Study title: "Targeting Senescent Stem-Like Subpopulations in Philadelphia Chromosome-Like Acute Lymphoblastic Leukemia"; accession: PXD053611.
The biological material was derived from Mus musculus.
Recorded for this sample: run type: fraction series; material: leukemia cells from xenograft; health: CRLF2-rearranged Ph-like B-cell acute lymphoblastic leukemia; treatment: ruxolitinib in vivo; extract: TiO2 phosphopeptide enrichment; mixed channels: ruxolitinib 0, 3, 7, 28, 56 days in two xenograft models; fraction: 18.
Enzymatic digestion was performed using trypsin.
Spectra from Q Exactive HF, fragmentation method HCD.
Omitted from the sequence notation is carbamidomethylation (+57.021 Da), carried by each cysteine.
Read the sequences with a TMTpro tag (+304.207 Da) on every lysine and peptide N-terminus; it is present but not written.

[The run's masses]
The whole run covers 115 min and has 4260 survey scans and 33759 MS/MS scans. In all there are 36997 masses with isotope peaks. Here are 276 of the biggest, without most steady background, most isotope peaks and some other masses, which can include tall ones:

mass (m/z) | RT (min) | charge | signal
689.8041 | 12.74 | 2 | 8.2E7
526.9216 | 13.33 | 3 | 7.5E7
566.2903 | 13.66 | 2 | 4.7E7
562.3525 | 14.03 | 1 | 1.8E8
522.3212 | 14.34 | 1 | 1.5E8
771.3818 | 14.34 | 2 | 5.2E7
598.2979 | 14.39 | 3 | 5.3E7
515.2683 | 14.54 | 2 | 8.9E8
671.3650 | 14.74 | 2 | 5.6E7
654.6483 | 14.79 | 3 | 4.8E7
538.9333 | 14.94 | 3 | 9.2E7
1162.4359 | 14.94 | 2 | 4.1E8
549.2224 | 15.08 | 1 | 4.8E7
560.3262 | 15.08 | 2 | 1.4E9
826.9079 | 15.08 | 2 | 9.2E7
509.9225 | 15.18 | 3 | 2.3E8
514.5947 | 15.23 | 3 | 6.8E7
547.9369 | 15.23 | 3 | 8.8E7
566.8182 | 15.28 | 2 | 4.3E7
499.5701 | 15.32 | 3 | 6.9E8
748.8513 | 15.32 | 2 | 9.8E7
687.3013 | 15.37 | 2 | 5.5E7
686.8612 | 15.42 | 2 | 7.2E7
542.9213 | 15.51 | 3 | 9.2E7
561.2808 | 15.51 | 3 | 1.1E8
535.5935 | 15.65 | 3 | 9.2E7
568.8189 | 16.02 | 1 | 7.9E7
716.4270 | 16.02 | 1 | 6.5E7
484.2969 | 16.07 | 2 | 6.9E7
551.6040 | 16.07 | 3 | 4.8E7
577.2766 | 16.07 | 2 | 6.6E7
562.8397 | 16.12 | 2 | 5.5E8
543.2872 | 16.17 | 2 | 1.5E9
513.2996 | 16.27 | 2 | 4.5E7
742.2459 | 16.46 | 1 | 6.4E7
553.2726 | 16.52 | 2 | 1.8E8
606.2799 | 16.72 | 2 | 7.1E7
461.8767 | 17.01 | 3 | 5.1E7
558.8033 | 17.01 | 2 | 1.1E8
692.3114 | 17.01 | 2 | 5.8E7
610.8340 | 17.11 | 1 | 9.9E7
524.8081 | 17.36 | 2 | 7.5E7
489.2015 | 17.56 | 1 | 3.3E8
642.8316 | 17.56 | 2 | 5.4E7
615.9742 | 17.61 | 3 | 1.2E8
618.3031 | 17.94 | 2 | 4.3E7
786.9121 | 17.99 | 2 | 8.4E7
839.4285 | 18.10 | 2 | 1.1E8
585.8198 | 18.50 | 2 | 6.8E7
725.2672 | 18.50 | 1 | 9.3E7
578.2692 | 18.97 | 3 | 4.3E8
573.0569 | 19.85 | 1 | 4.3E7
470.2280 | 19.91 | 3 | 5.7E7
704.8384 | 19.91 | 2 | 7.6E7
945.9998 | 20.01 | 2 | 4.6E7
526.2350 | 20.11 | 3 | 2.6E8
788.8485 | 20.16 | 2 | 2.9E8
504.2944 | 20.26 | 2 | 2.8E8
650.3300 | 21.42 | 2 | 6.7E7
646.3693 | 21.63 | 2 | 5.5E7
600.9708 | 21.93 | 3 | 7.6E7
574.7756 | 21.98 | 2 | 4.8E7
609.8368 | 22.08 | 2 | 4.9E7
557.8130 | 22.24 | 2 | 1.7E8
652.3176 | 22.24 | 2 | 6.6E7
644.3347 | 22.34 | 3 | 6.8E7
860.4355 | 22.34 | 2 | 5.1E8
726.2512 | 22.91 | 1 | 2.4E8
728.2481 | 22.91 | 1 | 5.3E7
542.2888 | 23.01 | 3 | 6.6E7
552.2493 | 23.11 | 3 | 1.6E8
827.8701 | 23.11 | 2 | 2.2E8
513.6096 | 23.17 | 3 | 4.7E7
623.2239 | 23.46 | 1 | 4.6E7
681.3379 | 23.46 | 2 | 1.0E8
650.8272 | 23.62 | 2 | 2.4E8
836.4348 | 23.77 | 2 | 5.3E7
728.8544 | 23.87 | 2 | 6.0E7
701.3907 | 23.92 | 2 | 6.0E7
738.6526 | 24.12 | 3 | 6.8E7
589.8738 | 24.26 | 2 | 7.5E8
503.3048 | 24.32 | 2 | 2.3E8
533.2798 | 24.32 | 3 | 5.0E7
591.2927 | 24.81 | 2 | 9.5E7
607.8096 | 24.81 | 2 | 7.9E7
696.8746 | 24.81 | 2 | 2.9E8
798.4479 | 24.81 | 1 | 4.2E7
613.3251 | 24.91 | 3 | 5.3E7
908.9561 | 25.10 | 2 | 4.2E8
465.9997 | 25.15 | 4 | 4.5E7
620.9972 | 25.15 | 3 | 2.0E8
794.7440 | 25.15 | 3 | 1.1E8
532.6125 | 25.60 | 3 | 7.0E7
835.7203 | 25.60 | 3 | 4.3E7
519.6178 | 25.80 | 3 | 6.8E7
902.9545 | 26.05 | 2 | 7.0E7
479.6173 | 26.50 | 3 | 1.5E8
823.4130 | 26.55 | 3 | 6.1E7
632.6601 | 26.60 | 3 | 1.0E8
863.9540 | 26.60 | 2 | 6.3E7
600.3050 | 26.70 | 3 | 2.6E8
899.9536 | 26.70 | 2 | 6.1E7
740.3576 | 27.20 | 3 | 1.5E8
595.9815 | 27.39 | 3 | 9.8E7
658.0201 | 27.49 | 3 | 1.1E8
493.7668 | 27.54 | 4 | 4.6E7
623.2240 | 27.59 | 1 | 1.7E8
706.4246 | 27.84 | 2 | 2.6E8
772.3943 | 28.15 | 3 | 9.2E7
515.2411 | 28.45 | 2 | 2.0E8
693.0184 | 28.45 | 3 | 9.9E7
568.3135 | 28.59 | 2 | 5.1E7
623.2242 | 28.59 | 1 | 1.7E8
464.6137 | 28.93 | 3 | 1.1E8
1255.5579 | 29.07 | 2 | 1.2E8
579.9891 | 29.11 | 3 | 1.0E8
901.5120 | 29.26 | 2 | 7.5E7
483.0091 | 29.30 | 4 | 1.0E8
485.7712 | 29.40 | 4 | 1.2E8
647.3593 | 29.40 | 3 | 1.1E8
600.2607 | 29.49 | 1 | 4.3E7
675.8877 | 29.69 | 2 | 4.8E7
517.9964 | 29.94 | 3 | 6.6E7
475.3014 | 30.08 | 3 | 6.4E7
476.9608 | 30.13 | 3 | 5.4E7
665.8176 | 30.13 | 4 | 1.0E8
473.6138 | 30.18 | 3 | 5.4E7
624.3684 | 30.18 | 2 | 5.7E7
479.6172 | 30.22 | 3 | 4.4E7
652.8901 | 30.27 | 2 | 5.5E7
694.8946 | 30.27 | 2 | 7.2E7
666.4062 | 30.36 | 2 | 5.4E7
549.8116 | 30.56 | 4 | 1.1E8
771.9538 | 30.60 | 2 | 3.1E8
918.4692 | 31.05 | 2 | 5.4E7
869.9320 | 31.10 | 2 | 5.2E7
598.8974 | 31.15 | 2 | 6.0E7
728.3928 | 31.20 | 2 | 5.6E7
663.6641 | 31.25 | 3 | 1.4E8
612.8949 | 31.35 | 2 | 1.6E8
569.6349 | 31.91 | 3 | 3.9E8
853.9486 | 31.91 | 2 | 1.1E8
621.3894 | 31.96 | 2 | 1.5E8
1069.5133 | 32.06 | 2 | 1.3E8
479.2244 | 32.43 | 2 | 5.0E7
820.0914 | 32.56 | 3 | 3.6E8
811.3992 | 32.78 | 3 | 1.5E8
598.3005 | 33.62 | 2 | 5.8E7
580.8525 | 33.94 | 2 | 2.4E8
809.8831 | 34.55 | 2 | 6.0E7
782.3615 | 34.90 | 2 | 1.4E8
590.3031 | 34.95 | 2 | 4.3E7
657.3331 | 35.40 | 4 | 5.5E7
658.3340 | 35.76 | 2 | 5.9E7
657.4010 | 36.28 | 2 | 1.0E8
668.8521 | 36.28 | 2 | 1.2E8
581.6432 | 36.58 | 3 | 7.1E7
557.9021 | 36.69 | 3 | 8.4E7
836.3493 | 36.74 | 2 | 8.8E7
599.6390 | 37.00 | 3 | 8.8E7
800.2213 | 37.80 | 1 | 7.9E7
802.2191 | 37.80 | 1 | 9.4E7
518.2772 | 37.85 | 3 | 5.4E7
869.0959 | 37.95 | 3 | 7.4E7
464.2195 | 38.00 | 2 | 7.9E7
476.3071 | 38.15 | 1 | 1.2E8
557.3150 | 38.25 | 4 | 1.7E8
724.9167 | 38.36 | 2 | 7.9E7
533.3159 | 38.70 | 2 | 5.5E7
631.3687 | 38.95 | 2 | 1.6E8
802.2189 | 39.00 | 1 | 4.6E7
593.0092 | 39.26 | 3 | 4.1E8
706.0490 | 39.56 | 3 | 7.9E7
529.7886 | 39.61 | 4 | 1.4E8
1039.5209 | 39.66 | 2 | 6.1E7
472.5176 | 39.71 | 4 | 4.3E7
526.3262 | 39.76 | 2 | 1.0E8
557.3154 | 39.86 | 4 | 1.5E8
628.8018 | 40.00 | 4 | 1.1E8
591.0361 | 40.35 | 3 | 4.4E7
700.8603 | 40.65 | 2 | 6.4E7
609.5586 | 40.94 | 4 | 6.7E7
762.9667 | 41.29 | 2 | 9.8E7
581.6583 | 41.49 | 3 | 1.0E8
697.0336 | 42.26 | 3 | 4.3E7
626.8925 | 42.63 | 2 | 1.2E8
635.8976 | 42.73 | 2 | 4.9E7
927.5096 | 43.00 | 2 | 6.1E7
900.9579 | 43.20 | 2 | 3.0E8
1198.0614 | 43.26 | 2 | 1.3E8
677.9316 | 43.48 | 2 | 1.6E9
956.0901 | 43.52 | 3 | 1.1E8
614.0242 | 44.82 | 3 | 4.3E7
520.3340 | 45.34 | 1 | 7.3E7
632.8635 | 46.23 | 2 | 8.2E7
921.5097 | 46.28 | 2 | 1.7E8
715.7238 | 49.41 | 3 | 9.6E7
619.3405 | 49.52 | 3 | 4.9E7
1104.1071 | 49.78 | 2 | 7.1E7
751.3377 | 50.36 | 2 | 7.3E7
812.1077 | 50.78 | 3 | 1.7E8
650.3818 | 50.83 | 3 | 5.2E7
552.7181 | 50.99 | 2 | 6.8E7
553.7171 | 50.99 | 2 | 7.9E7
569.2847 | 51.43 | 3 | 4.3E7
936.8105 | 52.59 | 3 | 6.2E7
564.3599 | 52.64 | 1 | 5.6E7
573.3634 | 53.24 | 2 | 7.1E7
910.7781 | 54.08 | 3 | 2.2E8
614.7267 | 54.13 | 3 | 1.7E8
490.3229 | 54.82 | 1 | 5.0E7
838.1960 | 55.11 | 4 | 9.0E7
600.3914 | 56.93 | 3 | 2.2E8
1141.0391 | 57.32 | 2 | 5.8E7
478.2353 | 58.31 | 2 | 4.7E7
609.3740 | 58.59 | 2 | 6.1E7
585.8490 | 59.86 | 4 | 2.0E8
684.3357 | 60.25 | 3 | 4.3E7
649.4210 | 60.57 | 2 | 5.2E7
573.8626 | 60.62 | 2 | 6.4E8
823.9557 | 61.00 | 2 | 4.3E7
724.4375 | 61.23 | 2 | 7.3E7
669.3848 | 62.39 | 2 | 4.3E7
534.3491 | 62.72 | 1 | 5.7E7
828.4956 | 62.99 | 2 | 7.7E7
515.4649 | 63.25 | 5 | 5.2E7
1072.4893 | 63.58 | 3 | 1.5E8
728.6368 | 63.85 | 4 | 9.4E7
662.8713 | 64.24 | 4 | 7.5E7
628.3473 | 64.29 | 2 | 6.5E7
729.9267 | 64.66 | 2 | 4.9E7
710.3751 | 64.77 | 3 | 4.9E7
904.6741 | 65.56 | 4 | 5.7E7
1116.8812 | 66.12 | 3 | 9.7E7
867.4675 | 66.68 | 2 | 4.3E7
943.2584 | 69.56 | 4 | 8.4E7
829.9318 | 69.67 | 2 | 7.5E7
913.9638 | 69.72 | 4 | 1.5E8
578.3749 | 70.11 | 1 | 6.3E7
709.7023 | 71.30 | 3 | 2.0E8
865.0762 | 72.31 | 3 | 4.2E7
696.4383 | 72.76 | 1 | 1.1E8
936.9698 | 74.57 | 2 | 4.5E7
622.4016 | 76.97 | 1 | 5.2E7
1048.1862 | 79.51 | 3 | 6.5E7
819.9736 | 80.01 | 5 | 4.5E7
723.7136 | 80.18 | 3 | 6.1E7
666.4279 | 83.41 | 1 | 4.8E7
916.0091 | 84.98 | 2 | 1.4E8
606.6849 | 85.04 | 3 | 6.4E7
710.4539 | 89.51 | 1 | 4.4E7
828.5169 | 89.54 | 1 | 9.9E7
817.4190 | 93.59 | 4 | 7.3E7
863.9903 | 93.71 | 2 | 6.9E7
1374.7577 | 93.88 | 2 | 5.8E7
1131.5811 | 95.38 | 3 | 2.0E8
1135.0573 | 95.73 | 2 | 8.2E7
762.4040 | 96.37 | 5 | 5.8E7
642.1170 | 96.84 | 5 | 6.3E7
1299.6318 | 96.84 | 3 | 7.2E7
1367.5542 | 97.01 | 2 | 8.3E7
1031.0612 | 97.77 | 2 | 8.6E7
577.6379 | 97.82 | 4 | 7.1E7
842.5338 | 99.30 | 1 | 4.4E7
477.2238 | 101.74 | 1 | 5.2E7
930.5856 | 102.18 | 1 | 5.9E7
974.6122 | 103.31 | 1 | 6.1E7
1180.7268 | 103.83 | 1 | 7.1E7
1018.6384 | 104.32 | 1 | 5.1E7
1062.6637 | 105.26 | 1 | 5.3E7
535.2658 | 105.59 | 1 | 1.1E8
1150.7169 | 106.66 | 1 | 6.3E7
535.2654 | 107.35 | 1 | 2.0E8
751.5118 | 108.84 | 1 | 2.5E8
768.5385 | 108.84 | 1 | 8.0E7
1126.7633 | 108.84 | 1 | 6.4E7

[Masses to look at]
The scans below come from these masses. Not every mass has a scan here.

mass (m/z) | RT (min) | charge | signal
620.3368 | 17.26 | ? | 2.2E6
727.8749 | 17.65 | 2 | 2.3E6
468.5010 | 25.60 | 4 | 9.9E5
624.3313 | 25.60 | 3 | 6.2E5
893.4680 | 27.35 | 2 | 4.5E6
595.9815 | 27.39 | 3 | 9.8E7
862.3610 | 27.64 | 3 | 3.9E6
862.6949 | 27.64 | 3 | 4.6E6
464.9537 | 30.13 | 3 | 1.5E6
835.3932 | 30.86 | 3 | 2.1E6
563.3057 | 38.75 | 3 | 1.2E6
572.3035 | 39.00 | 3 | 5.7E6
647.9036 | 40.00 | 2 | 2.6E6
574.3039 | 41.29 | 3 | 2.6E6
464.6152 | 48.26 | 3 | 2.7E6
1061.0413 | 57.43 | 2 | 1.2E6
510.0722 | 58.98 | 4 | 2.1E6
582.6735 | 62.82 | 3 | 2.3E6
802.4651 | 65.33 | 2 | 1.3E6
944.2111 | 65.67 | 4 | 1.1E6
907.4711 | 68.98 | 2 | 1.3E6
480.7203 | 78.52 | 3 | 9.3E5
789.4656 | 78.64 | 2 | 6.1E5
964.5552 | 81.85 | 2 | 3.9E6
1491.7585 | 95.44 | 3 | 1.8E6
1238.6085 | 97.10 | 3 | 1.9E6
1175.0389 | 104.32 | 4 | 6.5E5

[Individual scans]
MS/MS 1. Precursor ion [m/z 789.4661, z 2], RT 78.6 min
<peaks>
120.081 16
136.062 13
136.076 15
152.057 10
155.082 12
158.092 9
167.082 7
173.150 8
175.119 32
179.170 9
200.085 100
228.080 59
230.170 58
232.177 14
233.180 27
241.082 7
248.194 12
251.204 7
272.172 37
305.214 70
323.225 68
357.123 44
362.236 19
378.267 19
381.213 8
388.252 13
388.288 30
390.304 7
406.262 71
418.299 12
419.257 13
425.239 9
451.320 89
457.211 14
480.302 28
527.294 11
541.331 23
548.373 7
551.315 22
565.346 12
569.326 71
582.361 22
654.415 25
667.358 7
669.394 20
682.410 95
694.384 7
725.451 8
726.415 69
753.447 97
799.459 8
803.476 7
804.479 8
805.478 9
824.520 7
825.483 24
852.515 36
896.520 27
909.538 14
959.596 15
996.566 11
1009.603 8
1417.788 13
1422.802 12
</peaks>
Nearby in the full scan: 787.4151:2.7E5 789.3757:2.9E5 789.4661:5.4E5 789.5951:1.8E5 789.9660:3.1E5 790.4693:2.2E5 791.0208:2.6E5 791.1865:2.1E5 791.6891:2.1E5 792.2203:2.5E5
Explained peaks:
imm(Y)	136.076
cleaved tag	305.214
a1	378.267
b1	406.262
y1	451.320
a2	541.331
b2-H2O	551.315
b2	569.326
y2	582.361
a3	654.415
y3	669.394
b3	682.410
a4	725.451
y4	726.415
b4	753.447
a5	824.520
y5	825.483
b5	852.515
y6	896.520
b6	909.538
b7	996.566
y7	1009.603
Top candidate: TYLAVGSMK - confident, 99%

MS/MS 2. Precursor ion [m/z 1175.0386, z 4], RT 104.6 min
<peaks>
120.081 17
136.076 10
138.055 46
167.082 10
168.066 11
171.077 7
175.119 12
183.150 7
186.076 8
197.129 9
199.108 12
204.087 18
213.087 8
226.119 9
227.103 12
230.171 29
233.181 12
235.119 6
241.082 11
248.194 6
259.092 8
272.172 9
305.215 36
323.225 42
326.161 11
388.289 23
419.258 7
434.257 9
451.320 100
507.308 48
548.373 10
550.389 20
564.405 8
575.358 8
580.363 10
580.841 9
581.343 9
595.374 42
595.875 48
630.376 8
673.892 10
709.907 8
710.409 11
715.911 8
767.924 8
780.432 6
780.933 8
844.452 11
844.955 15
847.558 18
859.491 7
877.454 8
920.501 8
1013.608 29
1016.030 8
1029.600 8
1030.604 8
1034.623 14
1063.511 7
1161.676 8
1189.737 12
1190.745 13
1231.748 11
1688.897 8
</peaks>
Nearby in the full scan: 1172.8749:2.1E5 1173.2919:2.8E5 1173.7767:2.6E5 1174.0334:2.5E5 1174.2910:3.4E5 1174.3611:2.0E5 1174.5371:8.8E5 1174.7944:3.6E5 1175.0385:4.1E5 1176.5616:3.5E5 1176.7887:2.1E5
Explained peaks:
imm(F)	120.081
imm(Y)	136.076
cleaved tag	305.215
b1	419.258
y1	451.320
b6²⁺	507.308
y2	550.389
b2	575.358
b7²⁺	580.841
b7²⁺ isotope	581.343
y7²⁺	595.374
y7²⁺ isotope	595.875
b8²⁺	630.376
b9²⁺	673.892
y9²⁺	709.907
y9²⁺ isotope	710.409
y5	847.558
b6	1013.608
y7	1189.737
y7 isotope	1190.745
Top candidate: NRPLLDFVSMEELNAMDDY[+79.9663]DS[+79.9663]EDDNDWRPTVVK - likely, 70%; alternatively NRPLLDFVS[+79.9663]MEELNAMDDY[+79.9663]DSEDDNDWRPTVVK - unlikely, 10%; alternatively NRPLLDFVS[+79.9663]MEELNAMDDYDS[+79.9663]EDDNDWRPTVVK - unlikely, 10%

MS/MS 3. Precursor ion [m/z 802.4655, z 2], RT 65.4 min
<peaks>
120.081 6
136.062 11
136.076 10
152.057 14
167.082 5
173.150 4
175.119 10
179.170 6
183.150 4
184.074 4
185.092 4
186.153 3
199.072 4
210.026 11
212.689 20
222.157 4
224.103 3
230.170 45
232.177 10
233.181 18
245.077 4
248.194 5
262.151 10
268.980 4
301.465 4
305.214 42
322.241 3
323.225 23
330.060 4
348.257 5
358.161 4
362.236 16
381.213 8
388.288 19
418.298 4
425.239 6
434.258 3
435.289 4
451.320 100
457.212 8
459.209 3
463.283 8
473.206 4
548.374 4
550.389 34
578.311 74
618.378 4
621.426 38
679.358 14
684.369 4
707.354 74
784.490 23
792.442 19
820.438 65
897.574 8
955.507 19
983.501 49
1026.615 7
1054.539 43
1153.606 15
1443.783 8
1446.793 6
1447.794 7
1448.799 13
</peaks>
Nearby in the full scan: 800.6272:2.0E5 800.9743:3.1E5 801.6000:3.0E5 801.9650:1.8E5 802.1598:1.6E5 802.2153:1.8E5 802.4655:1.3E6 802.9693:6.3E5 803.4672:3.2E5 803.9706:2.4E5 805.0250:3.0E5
Explained peaks:
imm(Y)	136.076
int(DE)	245.077
cleaved tag	305.214
int(DEL)	358.161
b1	362.236
a2	435.289
y1	451.320
int(TDEL)	459.209
b2	463.283
y2	550.389
b3	578.311
y3	621.426
a4	679.358
b4	707.354
y4	784.490
a5	792.442
b5	820.438
y5	897.574
a6	955.507
b6	983.501
y6	1026.615
b7	1054.539
b8	1153.606
Top candidate: GTDELYAVK - confident, 99%

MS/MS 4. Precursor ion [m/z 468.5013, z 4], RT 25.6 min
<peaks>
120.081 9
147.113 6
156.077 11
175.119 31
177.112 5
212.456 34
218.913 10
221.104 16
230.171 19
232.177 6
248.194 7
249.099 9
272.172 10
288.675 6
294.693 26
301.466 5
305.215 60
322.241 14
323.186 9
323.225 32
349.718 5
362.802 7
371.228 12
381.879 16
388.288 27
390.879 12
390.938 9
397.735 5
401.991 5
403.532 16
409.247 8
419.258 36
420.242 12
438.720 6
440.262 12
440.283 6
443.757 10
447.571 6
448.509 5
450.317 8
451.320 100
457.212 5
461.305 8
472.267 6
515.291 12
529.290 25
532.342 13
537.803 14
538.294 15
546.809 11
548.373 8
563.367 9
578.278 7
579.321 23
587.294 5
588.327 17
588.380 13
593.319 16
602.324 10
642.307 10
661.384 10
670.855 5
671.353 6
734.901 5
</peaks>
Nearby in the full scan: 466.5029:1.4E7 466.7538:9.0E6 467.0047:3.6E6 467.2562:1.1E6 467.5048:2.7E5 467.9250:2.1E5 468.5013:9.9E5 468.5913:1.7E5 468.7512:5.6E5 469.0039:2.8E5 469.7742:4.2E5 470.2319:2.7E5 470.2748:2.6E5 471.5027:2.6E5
Explained peaks:
y2²⁺	294.693
cleaved tag	305.215
b4²⁺	409.247
b1	419.258
b5-H3PO4²⁺	443.757
y1	451.320
b6-H3PO4²⁺	472.267
b7-H3PO4²⁺	529.290
b2	532.342
b7²⁺	578.278
y2	588.380
b8-H3PO4²⁺	593.319
b8²⁺	642.307
b3	661.384
Top candidate: NLERS[+79.9663]GNQHK - confident, 99%

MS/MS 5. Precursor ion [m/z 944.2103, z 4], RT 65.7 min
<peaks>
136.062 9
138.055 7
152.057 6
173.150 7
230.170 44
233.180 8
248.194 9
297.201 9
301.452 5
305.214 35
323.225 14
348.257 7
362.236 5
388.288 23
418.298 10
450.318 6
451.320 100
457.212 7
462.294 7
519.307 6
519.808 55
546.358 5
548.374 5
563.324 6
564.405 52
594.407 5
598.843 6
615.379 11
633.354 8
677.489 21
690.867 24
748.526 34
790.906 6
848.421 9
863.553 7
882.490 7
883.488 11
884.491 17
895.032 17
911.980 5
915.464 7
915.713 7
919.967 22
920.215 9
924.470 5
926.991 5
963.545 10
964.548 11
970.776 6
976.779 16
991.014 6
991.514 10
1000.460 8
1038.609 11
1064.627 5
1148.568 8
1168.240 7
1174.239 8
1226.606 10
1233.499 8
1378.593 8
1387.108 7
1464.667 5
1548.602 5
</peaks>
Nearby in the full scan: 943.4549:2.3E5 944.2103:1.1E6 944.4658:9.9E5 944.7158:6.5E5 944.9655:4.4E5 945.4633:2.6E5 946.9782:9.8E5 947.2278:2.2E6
Explained peaks:
cleaved tag	305.214
b1	362.236
y1	451.320
b3²⁺	462.294
b4²⁺	519.808
b5²⁺	563.324
y2	564.405
b6²⁺	598.843
b7-H3PO4²⁺	633.354
y3	677.489
b8-H3PO4²⁺	690.867
y4	748.526
b10-H3PO4²⁺	790.906
b11-H3PO4²⁺	848.421
y5	863.553
y15²⁺	991.014
y15²⁺ isotope	991.514
b4	1038.609
y7	1064.627
y18²⁺	1148.568
b22-H3PO4²⁺	1464.667
Top candidate: GKEDSAS[+79.9663]DAEDESRAESQENSDALLK - probable, 95%

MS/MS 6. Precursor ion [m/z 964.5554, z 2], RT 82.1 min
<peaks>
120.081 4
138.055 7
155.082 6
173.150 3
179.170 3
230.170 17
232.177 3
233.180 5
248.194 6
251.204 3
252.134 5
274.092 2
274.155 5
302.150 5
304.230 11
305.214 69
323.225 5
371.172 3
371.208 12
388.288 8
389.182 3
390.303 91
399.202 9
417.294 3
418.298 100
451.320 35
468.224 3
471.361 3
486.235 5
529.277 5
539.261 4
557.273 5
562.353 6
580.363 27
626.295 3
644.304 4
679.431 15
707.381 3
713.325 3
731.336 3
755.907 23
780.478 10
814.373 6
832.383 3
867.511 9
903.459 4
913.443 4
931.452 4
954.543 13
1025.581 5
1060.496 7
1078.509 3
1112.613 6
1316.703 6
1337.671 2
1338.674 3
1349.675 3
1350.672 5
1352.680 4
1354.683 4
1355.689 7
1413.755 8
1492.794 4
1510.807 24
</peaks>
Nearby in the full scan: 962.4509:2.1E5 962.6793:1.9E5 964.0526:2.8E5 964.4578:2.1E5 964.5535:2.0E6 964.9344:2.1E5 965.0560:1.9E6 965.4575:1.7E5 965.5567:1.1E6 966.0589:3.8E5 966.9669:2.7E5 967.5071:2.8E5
Explained peaks:
imm(F)	120.081
int(PG)	155.082
int(PPG)	252.134
int(PGF)	302.150
cleaved tag	305.214
int(PGFS)	389.182
a1	390.303
int(PPGF)	399.202
b1	418.298
y1	451.320
int(PPGFS)	486.235
int(PPGFSA)	557.273
y2-H2O	562.353
y2	580.363
y3	679.431
y11²⁺	707.381
y12²⁺	755.907
y4	780.478
y5	867.511
y6	954.543
y7	1025.581
y8	1112.613
y10	1316.703
y11	1413.755
y12-H2O	1492.794
y12	1510.807
Top candidate: LPPGFSASSTVEK - confident, 99%

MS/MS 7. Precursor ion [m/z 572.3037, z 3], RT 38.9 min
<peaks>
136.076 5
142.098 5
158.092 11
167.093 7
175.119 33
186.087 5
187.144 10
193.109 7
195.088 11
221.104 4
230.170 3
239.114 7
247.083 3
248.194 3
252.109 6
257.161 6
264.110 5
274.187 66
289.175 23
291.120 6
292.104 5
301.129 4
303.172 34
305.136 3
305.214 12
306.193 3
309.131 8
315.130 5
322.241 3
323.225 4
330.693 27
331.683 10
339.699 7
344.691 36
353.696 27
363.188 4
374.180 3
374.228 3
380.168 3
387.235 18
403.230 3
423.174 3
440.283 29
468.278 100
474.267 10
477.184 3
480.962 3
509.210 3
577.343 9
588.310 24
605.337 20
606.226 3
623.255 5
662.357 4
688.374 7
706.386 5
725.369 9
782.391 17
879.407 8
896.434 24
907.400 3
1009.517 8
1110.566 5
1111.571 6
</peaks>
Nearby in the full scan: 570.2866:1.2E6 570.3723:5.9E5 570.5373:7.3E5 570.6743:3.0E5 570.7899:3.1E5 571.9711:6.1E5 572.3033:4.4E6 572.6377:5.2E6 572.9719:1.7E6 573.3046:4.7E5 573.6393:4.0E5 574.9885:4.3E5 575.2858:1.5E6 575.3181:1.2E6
Explained peaks:
imm(Y)	136.076
y1-NH3	158.092
int(GH-CO)	167.093
y1	175.119
int(NA)	186.087
int(GH)	195.088
int(HT-H2O)	221.104
int(HT)	239.114
int(HN)	252.109
y2-NH3	257.161
y2	274.187
b2²⁺	303.172
cleaved tag	305.214
int(NGH)	309.131
int(NAE)	315.130
b3-H2O²⁺	344.691
b3²⁺	353.696
y6²⁺	363.188
int(GHNA)	380.168
y3	403.230
int(NGHN)	423.174
a1	440.283
b1	468.278
y4	474.267
a2	577.343
y5	588.310
b2	605.337
b3-H2O	688.374
b3	706.386
y6	725.369
y7	782.391
y8-NH3	879.407
y8	896.434
y9	1009.517
y10	1110.566
y10 isotope	1111.571
Top candidate: YHTINGHNAEVR - confident, 99%

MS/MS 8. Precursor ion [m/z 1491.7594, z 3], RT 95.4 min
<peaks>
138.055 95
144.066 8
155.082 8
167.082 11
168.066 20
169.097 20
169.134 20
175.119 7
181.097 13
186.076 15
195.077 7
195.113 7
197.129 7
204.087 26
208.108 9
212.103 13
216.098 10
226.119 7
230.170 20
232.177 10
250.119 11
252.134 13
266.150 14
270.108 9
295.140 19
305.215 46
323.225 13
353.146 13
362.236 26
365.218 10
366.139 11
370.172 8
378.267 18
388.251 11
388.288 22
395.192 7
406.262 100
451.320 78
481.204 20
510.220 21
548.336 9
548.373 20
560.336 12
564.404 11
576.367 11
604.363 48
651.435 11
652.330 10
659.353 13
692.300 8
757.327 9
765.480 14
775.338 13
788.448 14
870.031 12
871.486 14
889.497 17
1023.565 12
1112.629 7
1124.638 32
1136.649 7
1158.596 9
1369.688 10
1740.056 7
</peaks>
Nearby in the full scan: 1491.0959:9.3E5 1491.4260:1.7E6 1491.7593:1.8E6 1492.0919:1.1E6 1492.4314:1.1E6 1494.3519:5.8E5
Explained peaks:
int(PAP)	266.150
int(PGD)	270.108
cleaved tag	305.215
int(PAPV)	365.218
a1	378.267
int(PPAE)	395.192
b1	406.262
y1	451.320
int(PPAED)	510.220
y2	564.404
a3	576.367
b3	604.363
y3	651.435
y4	765.480
b5	788.448
y10²⁺	870.031
b6-H2O	871.486
b6	889.497
y6	1023.565
y15²⁺	1124.638
y7	1136.649
b9	1158.596
b11-H3PO4	1369.688
Top candidate: TPTPSTPGDT[+79.9663]QPNT[+79.9663]PAPVPPAEDGIKIEENSLK as its M+2 isotope - probable, 85%; alternatively something else - unlikely, 15%

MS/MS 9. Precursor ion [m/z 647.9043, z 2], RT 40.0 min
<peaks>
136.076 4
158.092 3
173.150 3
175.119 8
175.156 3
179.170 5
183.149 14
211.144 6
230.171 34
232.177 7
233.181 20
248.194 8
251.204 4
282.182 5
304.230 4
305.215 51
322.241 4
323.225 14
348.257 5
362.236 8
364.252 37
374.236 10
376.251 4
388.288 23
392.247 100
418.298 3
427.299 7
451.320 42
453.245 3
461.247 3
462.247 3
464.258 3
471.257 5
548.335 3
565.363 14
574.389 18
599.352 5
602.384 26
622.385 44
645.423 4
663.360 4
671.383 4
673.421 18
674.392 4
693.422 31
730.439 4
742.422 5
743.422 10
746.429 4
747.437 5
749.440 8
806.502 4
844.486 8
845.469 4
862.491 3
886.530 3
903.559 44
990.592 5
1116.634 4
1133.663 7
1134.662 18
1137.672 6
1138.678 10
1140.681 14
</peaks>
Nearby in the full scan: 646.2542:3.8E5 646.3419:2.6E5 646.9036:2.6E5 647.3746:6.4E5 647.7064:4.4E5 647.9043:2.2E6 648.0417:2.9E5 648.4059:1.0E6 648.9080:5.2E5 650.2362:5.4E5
Explained peaks:
int(PL-CO)	183.149
int(PL)	211.144
int(PLA)	282.182
cleaved tag	305.215
a1	364.252
b1	392.247
y1	451.320
int(PLAGN)	453.245
y2-NH3	548.335
y2	565.363
a3	574.389
b3	602.384
y3	622.385
a4	645.423
b4	673.421
y4	693.422
b5	730.439
y5	806.502
b6	844.486
y6-NH3	886.530
y6	903.559
Top candidate: SPLAGNK - confident, 99%

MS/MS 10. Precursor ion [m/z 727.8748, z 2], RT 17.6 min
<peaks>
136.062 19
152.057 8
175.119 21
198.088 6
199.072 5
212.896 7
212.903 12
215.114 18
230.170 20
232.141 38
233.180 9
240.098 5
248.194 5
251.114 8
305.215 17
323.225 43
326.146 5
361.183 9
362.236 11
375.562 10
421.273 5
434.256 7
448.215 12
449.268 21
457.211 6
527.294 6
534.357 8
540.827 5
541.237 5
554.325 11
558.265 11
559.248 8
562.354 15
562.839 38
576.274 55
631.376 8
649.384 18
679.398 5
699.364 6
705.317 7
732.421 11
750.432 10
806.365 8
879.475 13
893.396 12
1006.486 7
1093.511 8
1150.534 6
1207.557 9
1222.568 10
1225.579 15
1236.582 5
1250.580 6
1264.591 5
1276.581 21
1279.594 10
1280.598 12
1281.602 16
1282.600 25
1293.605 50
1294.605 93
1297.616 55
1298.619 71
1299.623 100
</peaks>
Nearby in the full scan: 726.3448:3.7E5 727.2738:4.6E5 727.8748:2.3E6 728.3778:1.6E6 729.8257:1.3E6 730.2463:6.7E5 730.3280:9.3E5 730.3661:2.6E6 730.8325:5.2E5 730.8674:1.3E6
Explained peaks:
y2-NH3	215.114
y2	232.141
cleaved tag	305.215
y3	361.183
b1	362.236
a2	421.273
y4	448.215
b2	449.268
a3	534.357
y5-H2O	558.265
y5-NH3	559.248
b3	562.354
y5	576.274
b4-H2O	631.376
b4	649.384
y6	705.317
b5-H2O	732.421
b5	750.432
y7	806.365
b6	879.475
y8	893.396
y9	1006.486
y10	1093.511
Top candidate: GSLSTEQSERG - confident, 99%

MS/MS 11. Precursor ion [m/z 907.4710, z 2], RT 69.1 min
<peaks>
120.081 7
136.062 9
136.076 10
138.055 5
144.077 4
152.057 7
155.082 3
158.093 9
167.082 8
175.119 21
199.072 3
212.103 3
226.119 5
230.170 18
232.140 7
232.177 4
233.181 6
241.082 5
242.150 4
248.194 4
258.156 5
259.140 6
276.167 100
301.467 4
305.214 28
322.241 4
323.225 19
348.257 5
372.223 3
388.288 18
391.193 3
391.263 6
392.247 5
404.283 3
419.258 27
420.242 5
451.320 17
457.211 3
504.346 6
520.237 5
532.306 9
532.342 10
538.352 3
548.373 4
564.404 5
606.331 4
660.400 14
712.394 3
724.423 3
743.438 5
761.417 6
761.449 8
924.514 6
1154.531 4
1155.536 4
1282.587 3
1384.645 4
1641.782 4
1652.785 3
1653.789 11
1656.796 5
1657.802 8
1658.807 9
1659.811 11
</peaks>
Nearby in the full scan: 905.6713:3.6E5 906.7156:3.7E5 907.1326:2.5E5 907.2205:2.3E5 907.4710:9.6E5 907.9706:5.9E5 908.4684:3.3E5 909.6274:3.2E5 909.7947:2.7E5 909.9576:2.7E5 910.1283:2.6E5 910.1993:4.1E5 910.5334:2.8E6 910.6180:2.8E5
Explained peaks:
imm(Y)	136.076
y1-NH3	158.093
y1	175.119
int(LQ)	242.150
y2-H2O	258.156
y2-NH3	259.140
y2	276.167
cleaved tag	305.214
y3	391.193
a1	391.263
b1	419.258
a2	504.346
y4	520.237
b2	532.342
b3	660.400
b4-H2O	743.438
b4	761.449
b5	924.514
y9	1154.531
y9 isotope	1155.536
y10	1282.587
Top candidate: NLQTYLQEEDTR - confident, 99%

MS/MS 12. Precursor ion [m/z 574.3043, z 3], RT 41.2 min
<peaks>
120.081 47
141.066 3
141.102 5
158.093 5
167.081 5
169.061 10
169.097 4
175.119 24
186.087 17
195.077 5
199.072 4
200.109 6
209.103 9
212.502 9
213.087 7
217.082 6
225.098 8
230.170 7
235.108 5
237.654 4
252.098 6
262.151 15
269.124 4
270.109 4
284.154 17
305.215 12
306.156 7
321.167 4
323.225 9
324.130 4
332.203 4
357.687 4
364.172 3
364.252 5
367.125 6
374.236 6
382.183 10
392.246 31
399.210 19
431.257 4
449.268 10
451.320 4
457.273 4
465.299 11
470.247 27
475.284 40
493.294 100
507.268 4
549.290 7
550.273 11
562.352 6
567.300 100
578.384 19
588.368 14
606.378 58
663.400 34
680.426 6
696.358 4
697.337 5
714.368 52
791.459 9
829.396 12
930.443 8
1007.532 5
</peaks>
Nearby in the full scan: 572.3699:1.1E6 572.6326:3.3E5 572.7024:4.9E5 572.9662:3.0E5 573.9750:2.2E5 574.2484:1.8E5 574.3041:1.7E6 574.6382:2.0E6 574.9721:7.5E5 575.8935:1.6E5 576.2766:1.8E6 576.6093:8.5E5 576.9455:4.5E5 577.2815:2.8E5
Explained peaks:
imm(F)	120.081
int(PA-CO)	141.102
y1-NH3	158.093
int(PA)	169.097
y1	175.119
int(GQ)	186.087
int(TD-H2O)	199.072
y3²⁺	200.109
int(AH)	209.103
int(TD)	217.082
int(HS)	225.098
y2	262.151
y5²⁺	284.154
cleaved tag	305.215
int(PAH)	306.156
y6²⁺	357.687
a1	364.252
y3-NH3	382.183
b1	392.246
y3	399.210
a2	465.299
y4	470.247
b2-H2O	475.284
b2	493.294
y5-H2O	549.290
y5-NH3	550.273
y5	567.300
a3	578.384
b3-H2O	588.368
b3	606.378
b4	663.400
y6-H2O	696.358
y6-NH3	697.337
y6	714.368
b5	791.459
y7	829.396
y8	930.443
b7	1007.532
Top candidate: STLGQTDFPAHSR - confident, 99%

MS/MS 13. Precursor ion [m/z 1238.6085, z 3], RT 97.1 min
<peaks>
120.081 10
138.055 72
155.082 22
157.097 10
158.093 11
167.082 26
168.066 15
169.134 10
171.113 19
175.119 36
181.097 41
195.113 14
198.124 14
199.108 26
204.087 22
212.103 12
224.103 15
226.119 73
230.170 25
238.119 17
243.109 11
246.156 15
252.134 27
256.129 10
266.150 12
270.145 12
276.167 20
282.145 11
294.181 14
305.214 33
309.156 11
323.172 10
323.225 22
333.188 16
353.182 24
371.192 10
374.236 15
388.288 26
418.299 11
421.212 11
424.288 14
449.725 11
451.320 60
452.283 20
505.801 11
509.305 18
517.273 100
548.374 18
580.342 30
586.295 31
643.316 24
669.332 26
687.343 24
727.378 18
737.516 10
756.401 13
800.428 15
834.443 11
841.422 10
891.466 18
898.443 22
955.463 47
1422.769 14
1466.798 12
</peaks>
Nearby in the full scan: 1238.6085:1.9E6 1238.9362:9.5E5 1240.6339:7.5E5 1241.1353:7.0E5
Explained peaks:
imm(F)	120.081
y1-NH3	158.093
y1	175.119
int(GGP)	212.103
int(PSA-H2O)	238.119
int(AGGG)	243.109
y2	246.156
int(PTA-H2O)	252.134
int(PSA)	256.129
int(PTA)	270.145
cleaved tag	305.214
int(PQP)	323.172
y3	333.188
int(PTAT)	371.192
a1	424.288
b1	452.283
b2	509.305
y5	517.273
b3	580.342
y6-H3PO4	586.295
y7-H3PO4	687.343
b4	727.378
y8-H3PO4	800.428
b7-CH4SO	834.443
b6	841.422
b8-CH4SO	891.466
b7	898.443
b8	955.463
y14-H3PO4	1466.798
Top candidate: FGAM[+15.9949]GGGGPSAAGGGTPQPTATPTLNQLLTS[+79.9663]PSSAR as its M+1 isotope - probable, 90%

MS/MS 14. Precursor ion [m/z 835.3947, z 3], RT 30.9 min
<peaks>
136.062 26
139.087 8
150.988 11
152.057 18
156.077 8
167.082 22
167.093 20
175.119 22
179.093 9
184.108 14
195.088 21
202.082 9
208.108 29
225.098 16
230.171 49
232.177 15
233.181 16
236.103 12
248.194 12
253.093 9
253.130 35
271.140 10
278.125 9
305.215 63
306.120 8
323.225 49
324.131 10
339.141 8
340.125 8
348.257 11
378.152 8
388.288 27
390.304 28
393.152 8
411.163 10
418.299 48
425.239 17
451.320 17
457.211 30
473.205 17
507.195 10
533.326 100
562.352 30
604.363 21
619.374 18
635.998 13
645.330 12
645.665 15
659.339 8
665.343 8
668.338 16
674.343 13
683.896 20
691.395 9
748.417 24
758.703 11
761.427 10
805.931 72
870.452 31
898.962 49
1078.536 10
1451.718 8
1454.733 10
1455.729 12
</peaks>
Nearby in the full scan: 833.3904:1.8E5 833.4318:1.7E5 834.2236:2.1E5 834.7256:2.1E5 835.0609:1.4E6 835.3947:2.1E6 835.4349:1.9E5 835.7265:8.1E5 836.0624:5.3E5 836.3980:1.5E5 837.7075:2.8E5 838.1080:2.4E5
Explained peaks:
cleaved tag	305.215
int(EGH-H2O)	306.120
int(EGH)	324.131
int(HSN)	339.141
a1	390.304
int(EGHS)	411.163
b1	418.299
b2	533.326
b5²⁺	562.352
b3	604.363
b6²⁺	619.374
b7²⁺	683.896
b4	691.395
b8²⁺	748.417
b9²⁺	805.931
b10²⁺	870.452
b11²⁺	898.962
Top candidate: IDASKNEEDEGHSNSS[+79.9663]P - possible, 60%; alternatively IDASKNEEDEGHSNS[+79.9663]SP - unlikely, 20%; alternatively IDASKNEEDEGHS[+79.9663]NSSP - unlikely, 5%

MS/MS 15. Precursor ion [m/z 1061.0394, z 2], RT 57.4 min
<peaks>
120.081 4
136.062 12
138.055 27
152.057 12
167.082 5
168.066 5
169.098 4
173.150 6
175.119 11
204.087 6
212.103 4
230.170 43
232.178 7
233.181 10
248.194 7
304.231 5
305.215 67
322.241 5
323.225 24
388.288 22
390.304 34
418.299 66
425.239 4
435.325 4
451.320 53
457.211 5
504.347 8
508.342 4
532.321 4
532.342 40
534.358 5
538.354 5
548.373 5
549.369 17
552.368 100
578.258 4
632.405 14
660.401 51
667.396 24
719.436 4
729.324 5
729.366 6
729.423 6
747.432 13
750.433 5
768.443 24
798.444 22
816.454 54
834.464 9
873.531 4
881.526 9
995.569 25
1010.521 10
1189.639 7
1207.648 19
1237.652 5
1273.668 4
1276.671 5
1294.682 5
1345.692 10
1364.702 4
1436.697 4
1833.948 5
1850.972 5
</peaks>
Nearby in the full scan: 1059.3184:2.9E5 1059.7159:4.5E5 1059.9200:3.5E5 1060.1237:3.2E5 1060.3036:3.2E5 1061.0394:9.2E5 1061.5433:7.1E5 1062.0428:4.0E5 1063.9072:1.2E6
Explained peaks:
cleaved tag	305.215
a1	390.304
b1	418.299
y1	451.320
a2	504.347
b2	532.342
y2-H2O	534.358
y2	552.368
a3	632.405
b3	660.401
y3	667.396
a4	719.436
b4-H2O	729.423
b4	747.432
y4-H2O	750.433
y4	768.443
b5-H3PO4	816.454
y5	881.526
y6	995.569
y8-H2O	1189.639
y8	1207.648
y9-H3PO4	1276.671
Top candidate: LNQSS[+79.9663]PDNLTDTK - probable, 95%

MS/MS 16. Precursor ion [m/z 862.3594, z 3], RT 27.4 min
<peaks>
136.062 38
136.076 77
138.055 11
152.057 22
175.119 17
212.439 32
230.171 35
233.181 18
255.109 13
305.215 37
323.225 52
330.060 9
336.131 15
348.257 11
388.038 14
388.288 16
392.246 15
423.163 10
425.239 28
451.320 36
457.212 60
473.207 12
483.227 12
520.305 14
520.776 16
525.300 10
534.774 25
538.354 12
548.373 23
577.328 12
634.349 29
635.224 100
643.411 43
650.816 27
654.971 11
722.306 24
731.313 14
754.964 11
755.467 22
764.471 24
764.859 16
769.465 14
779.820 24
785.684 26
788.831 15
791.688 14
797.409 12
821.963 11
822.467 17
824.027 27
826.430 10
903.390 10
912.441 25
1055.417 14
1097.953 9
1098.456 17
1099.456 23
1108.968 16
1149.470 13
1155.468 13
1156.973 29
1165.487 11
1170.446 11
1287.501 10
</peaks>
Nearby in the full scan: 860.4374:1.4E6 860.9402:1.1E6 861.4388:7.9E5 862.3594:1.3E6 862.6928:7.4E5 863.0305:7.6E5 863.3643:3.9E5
Explained peaks:
imm(Y)	136.076
cleaved tag	305.215
b1	392.246
b2	520.305
b7²⁺	534.774
b3	577.328
b4	634.349
b9-H3PO4²⁺	650.816
b12-H3PO4²⁺	764.859
b5	797.409
b6	912.441
y8-H2O	1055.417
y10-NH3	1170.446
Top candidate: SQGGYDRYS[+79.9663]GGNYRDNYDN - probable, 95%

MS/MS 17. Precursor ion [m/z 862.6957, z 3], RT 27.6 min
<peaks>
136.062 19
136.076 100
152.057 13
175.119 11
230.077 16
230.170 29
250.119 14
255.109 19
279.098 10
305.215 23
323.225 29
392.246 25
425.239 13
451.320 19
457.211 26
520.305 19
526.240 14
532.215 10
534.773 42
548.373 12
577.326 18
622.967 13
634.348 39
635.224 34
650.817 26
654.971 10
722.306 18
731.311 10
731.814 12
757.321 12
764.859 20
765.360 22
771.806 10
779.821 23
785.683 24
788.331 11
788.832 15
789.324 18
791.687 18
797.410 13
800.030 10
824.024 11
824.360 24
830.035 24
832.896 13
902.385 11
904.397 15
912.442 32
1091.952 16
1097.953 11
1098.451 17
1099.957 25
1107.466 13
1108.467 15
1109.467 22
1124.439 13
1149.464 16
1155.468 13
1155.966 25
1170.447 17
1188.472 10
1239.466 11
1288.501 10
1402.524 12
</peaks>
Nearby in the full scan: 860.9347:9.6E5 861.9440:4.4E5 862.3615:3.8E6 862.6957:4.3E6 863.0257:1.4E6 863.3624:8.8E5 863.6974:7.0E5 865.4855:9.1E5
Explained peaks:
imm(Y)	136.076
y2-H2O	230.077
cleaved tag	305.215
b1	392.246
b2	520.305
b7²⁺	534.773
b3	577.326
b4	634.348
b9-H3PO4²⁺	650.817
b12-H3PO4²⁺	764.859
b12-H3PO4²⁺ isotope	765.360
y13-H3PO4²⁺	788.331
y13-H3PO4²⁺ isotope	788.832
b5	797.410
b6	912.442
y10-NH3	1170.447
Top candidate: SQGGYDRYS[+79.9663]GGNYRDNYDN as its M+1 isotope - likely, 75%; alternatively something else - unlikely, 25%

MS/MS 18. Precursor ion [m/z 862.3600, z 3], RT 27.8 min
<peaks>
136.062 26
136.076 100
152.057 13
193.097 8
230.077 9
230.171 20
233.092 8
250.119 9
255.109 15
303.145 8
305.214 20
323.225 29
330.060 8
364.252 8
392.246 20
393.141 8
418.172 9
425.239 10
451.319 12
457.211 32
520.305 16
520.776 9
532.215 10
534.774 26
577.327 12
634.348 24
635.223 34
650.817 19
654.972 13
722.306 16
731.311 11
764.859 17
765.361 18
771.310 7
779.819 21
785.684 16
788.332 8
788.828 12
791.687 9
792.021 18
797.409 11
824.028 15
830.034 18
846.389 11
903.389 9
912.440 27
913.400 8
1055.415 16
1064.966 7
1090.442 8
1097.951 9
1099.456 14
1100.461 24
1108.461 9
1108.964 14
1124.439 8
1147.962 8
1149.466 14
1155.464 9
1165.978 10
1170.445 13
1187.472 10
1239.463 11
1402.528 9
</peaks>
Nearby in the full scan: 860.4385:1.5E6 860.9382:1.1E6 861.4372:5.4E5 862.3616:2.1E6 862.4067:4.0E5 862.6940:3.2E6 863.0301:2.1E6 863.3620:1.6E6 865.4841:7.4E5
Same precursor as scan 16 and at about the same time. Shared peaks include that scan's b1, b2, b3, b4, b5, b6 and b7²⁺.
Explained peaks:
imm(Y)	136.076
y2-H2O	230.077
cleaved tag	305.214
a1	364.252
b1	392.246
y3-H2O	393.141
b2	520.305
b7²⁺	534.774
b3	577.327
b4	634.348
b9-H3PO4²⁺	650.817
b12-H3PO4²⁺	764.859
b12-H3PO4²⁺ isotope	765.361
y13-H3PO4²⁺	788.332
y13-H3PO4²⁺ isotope	788.828
b5	797.409
b13-H3PO4²⁺	846.389
b6	912.440
y8-H2O	1055.415
y10-NH3	1170.445
y10	1187.472
Top candidate: SQGGYDRYS[+79.9663]GGNYRDNYDN - confident, 99%

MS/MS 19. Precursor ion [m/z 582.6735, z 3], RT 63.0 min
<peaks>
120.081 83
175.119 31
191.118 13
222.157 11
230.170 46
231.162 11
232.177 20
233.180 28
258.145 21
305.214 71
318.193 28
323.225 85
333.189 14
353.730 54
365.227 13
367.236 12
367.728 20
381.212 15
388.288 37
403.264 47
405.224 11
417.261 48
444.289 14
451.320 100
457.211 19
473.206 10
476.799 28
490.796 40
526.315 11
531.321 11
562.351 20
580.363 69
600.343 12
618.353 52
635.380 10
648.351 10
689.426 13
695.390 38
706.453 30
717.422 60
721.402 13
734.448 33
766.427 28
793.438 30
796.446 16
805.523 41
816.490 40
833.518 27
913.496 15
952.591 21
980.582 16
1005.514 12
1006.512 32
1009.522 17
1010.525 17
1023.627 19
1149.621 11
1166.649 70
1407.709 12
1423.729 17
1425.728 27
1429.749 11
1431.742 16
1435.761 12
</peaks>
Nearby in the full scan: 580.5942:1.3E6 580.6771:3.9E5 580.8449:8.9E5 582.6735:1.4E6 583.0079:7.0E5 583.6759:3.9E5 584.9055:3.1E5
Explained peaks:
imm(F)	120.081
b1²⁺	231.162
cleaved tag	305.214
b3²⁺	318.193
b4²⁺	367.728
b5²⁺	417.261
y1	451.320
b6²⁺	490.796
b7²⁺	526.315
b2-NH3	531.321
y2-H2O	562.351
y2	580.363
b3-NH3	618.353
b3	635.380
b9²⁺	648.351
y3	695.390
a4	706.453
b4-NH3	717.422
b4	734.448
y4	766.427
a5	805.523
b5-NH3	816.490
b5	833.518
y5	913.496
a6	952.591
b6	980.582
b8-NH3	1149.621
b8	1166.649
Top candidate: RSSVVFADEK - confident, 99%

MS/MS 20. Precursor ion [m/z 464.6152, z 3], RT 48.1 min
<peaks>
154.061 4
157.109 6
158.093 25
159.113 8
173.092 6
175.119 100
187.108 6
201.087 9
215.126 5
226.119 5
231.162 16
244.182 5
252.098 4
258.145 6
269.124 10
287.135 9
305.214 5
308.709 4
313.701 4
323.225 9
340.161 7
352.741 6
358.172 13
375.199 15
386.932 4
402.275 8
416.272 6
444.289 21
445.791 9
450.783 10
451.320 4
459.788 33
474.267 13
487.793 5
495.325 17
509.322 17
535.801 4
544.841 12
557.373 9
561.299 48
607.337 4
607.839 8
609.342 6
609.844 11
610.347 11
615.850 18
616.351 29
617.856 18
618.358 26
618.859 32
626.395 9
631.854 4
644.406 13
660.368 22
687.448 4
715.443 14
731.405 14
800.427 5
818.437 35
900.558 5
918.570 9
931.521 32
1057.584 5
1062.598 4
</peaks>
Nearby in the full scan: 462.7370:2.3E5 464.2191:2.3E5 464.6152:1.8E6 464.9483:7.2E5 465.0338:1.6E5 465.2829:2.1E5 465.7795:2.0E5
Explained peaks:
y1-H2O	157.109
y1-NH3	158.093
int(VS-CO)	159.113
int(AQ[+0.9840]-CO)	173.092
y1	175.119
int(VS)	187.108
int(AQ[+0.9840])	201.087
b1²⁺	231.162
int(SAV)	258.145
y2-NH3	287.135
cleaved tag	305.214
y3-NH3	358.172
y3	375.199
b5²⁺	416.272
b6-H2O²⁺	450.783
b6²⁺	459.788
y4	474.267
b7²⁺	509.322
b8²⁺	544.841
b2-NH3	557.373
y5	561.299
b3-NH3	644.406
y6	660.368
b4-NH3	715.443
y7	731.405
y8-H2O	800.427
y8	818.437
b6-H2O	900.558
b6	918.570
y9	931.521
Top candidate: RISAVSVAQ[+0.9840]R - confident, 99%

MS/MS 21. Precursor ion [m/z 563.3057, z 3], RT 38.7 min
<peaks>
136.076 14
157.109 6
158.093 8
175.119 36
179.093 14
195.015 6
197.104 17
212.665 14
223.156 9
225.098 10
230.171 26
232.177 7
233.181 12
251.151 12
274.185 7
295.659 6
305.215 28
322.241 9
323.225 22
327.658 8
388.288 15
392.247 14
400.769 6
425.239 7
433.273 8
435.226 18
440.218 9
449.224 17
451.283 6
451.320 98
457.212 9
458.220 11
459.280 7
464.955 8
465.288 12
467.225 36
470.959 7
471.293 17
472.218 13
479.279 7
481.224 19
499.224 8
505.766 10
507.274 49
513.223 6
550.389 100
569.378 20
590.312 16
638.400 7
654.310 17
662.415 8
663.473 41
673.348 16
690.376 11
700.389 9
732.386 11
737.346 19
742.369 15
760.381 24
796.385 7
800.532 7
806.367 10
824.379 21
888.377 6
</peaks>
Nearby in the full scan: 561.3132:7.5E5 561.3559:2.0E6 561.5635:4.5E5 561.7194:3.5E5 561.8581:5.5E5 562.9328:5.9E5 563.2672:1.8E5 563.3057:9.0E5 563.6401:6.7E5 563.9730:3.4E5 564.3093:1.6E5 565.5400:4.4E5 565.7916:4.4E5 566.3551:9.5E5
Explained peaks:
cleaved tag	305.215
b1	392.247
y4²⁺	400.769
y1	451.320
a2	479.279
b2	507.274
b6²⁺	513.223
y2	550.389
b3-CH4SO	590.312
b3	654.310
y3	663.473
b4-CH4SO	737.346
y4	800.532
b5-CH4SO	824.379
b5	888.377
Top candidate: SDM[+15.9949]M[+15.9949]SHLVK - confident, 99%

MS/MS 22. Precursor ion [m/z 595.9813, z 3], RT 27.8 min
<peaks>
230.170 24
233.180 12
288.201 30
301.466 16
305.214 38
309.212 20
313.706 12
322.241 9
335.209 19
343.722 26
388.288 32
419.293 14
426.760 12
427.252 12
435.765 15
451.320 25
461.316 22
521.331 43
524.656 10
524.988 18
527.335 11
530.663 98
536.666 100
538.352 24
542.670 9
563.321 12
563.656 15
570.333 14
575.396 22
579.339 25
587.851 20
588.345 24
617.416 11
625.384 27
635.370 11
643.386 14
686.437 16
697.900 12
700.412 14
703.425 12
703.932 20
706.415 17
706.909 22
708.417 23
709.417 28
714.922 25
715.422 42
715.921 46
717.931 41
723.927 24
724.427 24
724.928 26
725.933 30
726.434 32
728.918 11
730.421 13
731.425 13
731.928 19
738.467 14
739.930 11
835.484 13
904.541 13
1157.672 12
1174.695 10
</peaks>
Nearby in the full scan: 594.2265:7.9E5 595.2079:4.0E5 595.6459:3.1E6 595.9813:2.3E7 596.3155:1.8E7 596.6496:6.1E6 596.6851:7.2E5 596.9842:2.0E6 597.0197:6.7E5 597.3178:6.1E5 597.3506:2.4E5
Explained peaks:
cleaved tag	305.214
b2²⁺	309.212
b3-H3PO4²⁺	343.722
y1	451.320
b1	461.316
y2	538.352
precursor-H3PO4³⁺	563.321
precursor-H3PO4³⁺ isotope	563.656
b2	617.416
y3	625.384
b3-H3PO4	686.437
y4	738.467
y6-H3PO4	904.541
Top candidate: RRS[+79.9663]PS[+79.9663]LSSK - probable, 85%; alternatively RRS[+79.9663]PSLS[+79.9663]SK - unlikely, 10%

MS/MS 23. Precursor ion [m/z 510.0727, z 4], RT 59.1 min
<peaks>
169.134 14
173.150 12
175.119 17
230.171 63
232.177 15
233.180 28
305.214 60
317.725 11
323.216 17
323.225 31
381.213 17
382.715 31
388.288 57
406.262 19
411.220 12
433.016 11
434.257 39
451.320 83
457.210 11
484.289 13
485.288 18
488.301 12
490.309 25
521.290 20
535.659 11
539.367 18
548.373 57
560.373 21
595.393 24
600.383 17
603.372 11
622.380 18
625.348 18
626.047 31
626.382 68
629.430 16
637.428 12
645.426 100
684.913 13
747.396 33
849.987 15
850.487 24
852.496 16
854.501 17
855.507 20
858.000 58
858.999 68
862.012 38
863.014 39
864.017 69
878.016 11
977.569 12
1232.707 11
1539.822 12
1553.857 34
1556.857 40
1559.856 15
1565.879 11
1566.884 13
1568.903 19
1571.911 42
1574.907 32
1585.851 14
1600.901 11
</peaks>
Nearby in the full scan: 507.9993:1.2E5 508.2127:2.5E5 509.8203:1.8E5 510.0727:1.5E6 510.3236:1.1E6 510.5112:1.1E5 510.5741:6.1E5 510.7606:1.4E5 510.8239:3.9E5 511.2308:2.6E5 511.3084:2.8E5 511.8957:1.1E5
Explained peaks:
cleaved tag	305.214
y3²⁺	323.216
b4²⁺	382.715
a1	406.262
b1	434.257
y1	451.320
b2	521.290
y4²⁺	539.367
y2	548.373
int(PVK)	629.430
y6²⁺	637.428
y3	645.426
b4-NH3	747.396
Top candidate: ESSRPVKPPK - confident, 99%

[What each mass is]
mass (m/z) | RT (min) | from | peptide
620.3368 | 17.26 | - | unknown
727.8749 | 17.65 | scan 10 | GSLSTEQSERG
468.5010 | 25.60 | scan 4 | NLERS[+79.9663]GNQHK
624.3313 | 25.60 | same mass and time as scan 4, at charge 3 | NLERS[+79.9663]GNQHK
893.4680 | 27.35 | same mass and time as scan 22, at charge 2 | RRS[+79.9663]PS[+79.9663]LSSK (site uncertain)
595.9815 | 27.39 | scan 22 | RRS[+79.9663]PS[+79.9663]LSSK (site uncertain)
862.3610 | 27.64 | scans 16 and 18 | SQGGYDRYS[+79.9663]GGNYRDNYDN
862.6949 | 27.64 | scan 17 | SQGGYDRYS[+79.9663]GGNYRDNYDN as its M+1 isotope (uncertain)
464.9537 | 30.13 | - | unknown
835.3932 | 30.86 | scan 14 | IDASKNEEDEGHSNSS[+79.9663]P (site uncertain)
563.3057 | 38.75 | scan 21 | SDM[+15.9949]M[+15.9949]SHLVK
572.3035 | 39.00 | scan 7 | YHTINGHNAEVR
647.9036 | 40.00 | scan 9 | SPLAGNK
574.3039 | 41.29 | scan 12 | STLGQTDFPAHSR
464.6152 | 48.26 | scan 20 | RISAVSVAQ[+0.9840]R
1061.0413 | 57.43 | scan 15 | LNQSS[+79.9663]PDNLTDTK
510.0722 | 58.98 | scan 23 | ESSRPVKPPK
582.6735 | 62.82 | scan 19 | RSSVVFADEK
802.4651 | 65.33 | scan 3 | GTDELYAVK
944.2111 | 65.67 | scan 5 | GKEDSAS[+79.9663]DAEDESRAESQENSDALLK
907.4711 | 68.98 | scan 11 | NLQTYLQEEDTR
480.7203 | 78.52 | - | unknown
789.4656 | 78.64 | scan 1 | TYLAVGSMK
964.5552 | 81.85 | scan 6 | LPPGFSASSTVEK
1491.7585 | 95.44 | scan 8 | TPTPSTPGDT[+79.9663]QPNT[+79.9663]PAPVPPAEDGIKIEENSLK as its M+2 isotope
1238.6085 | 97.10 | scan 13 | FGAM[+15.9949]GGGGPSAAGGGTPQPTATPTLNQLLTS[+79.9663]PSSAR as its M+1 isotope
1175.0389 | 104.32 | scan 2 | NRPLLDFVSMEELNAMDDY[+79.9663]DS[+79.9663]EDDNDWRPTVVK (site uncertain)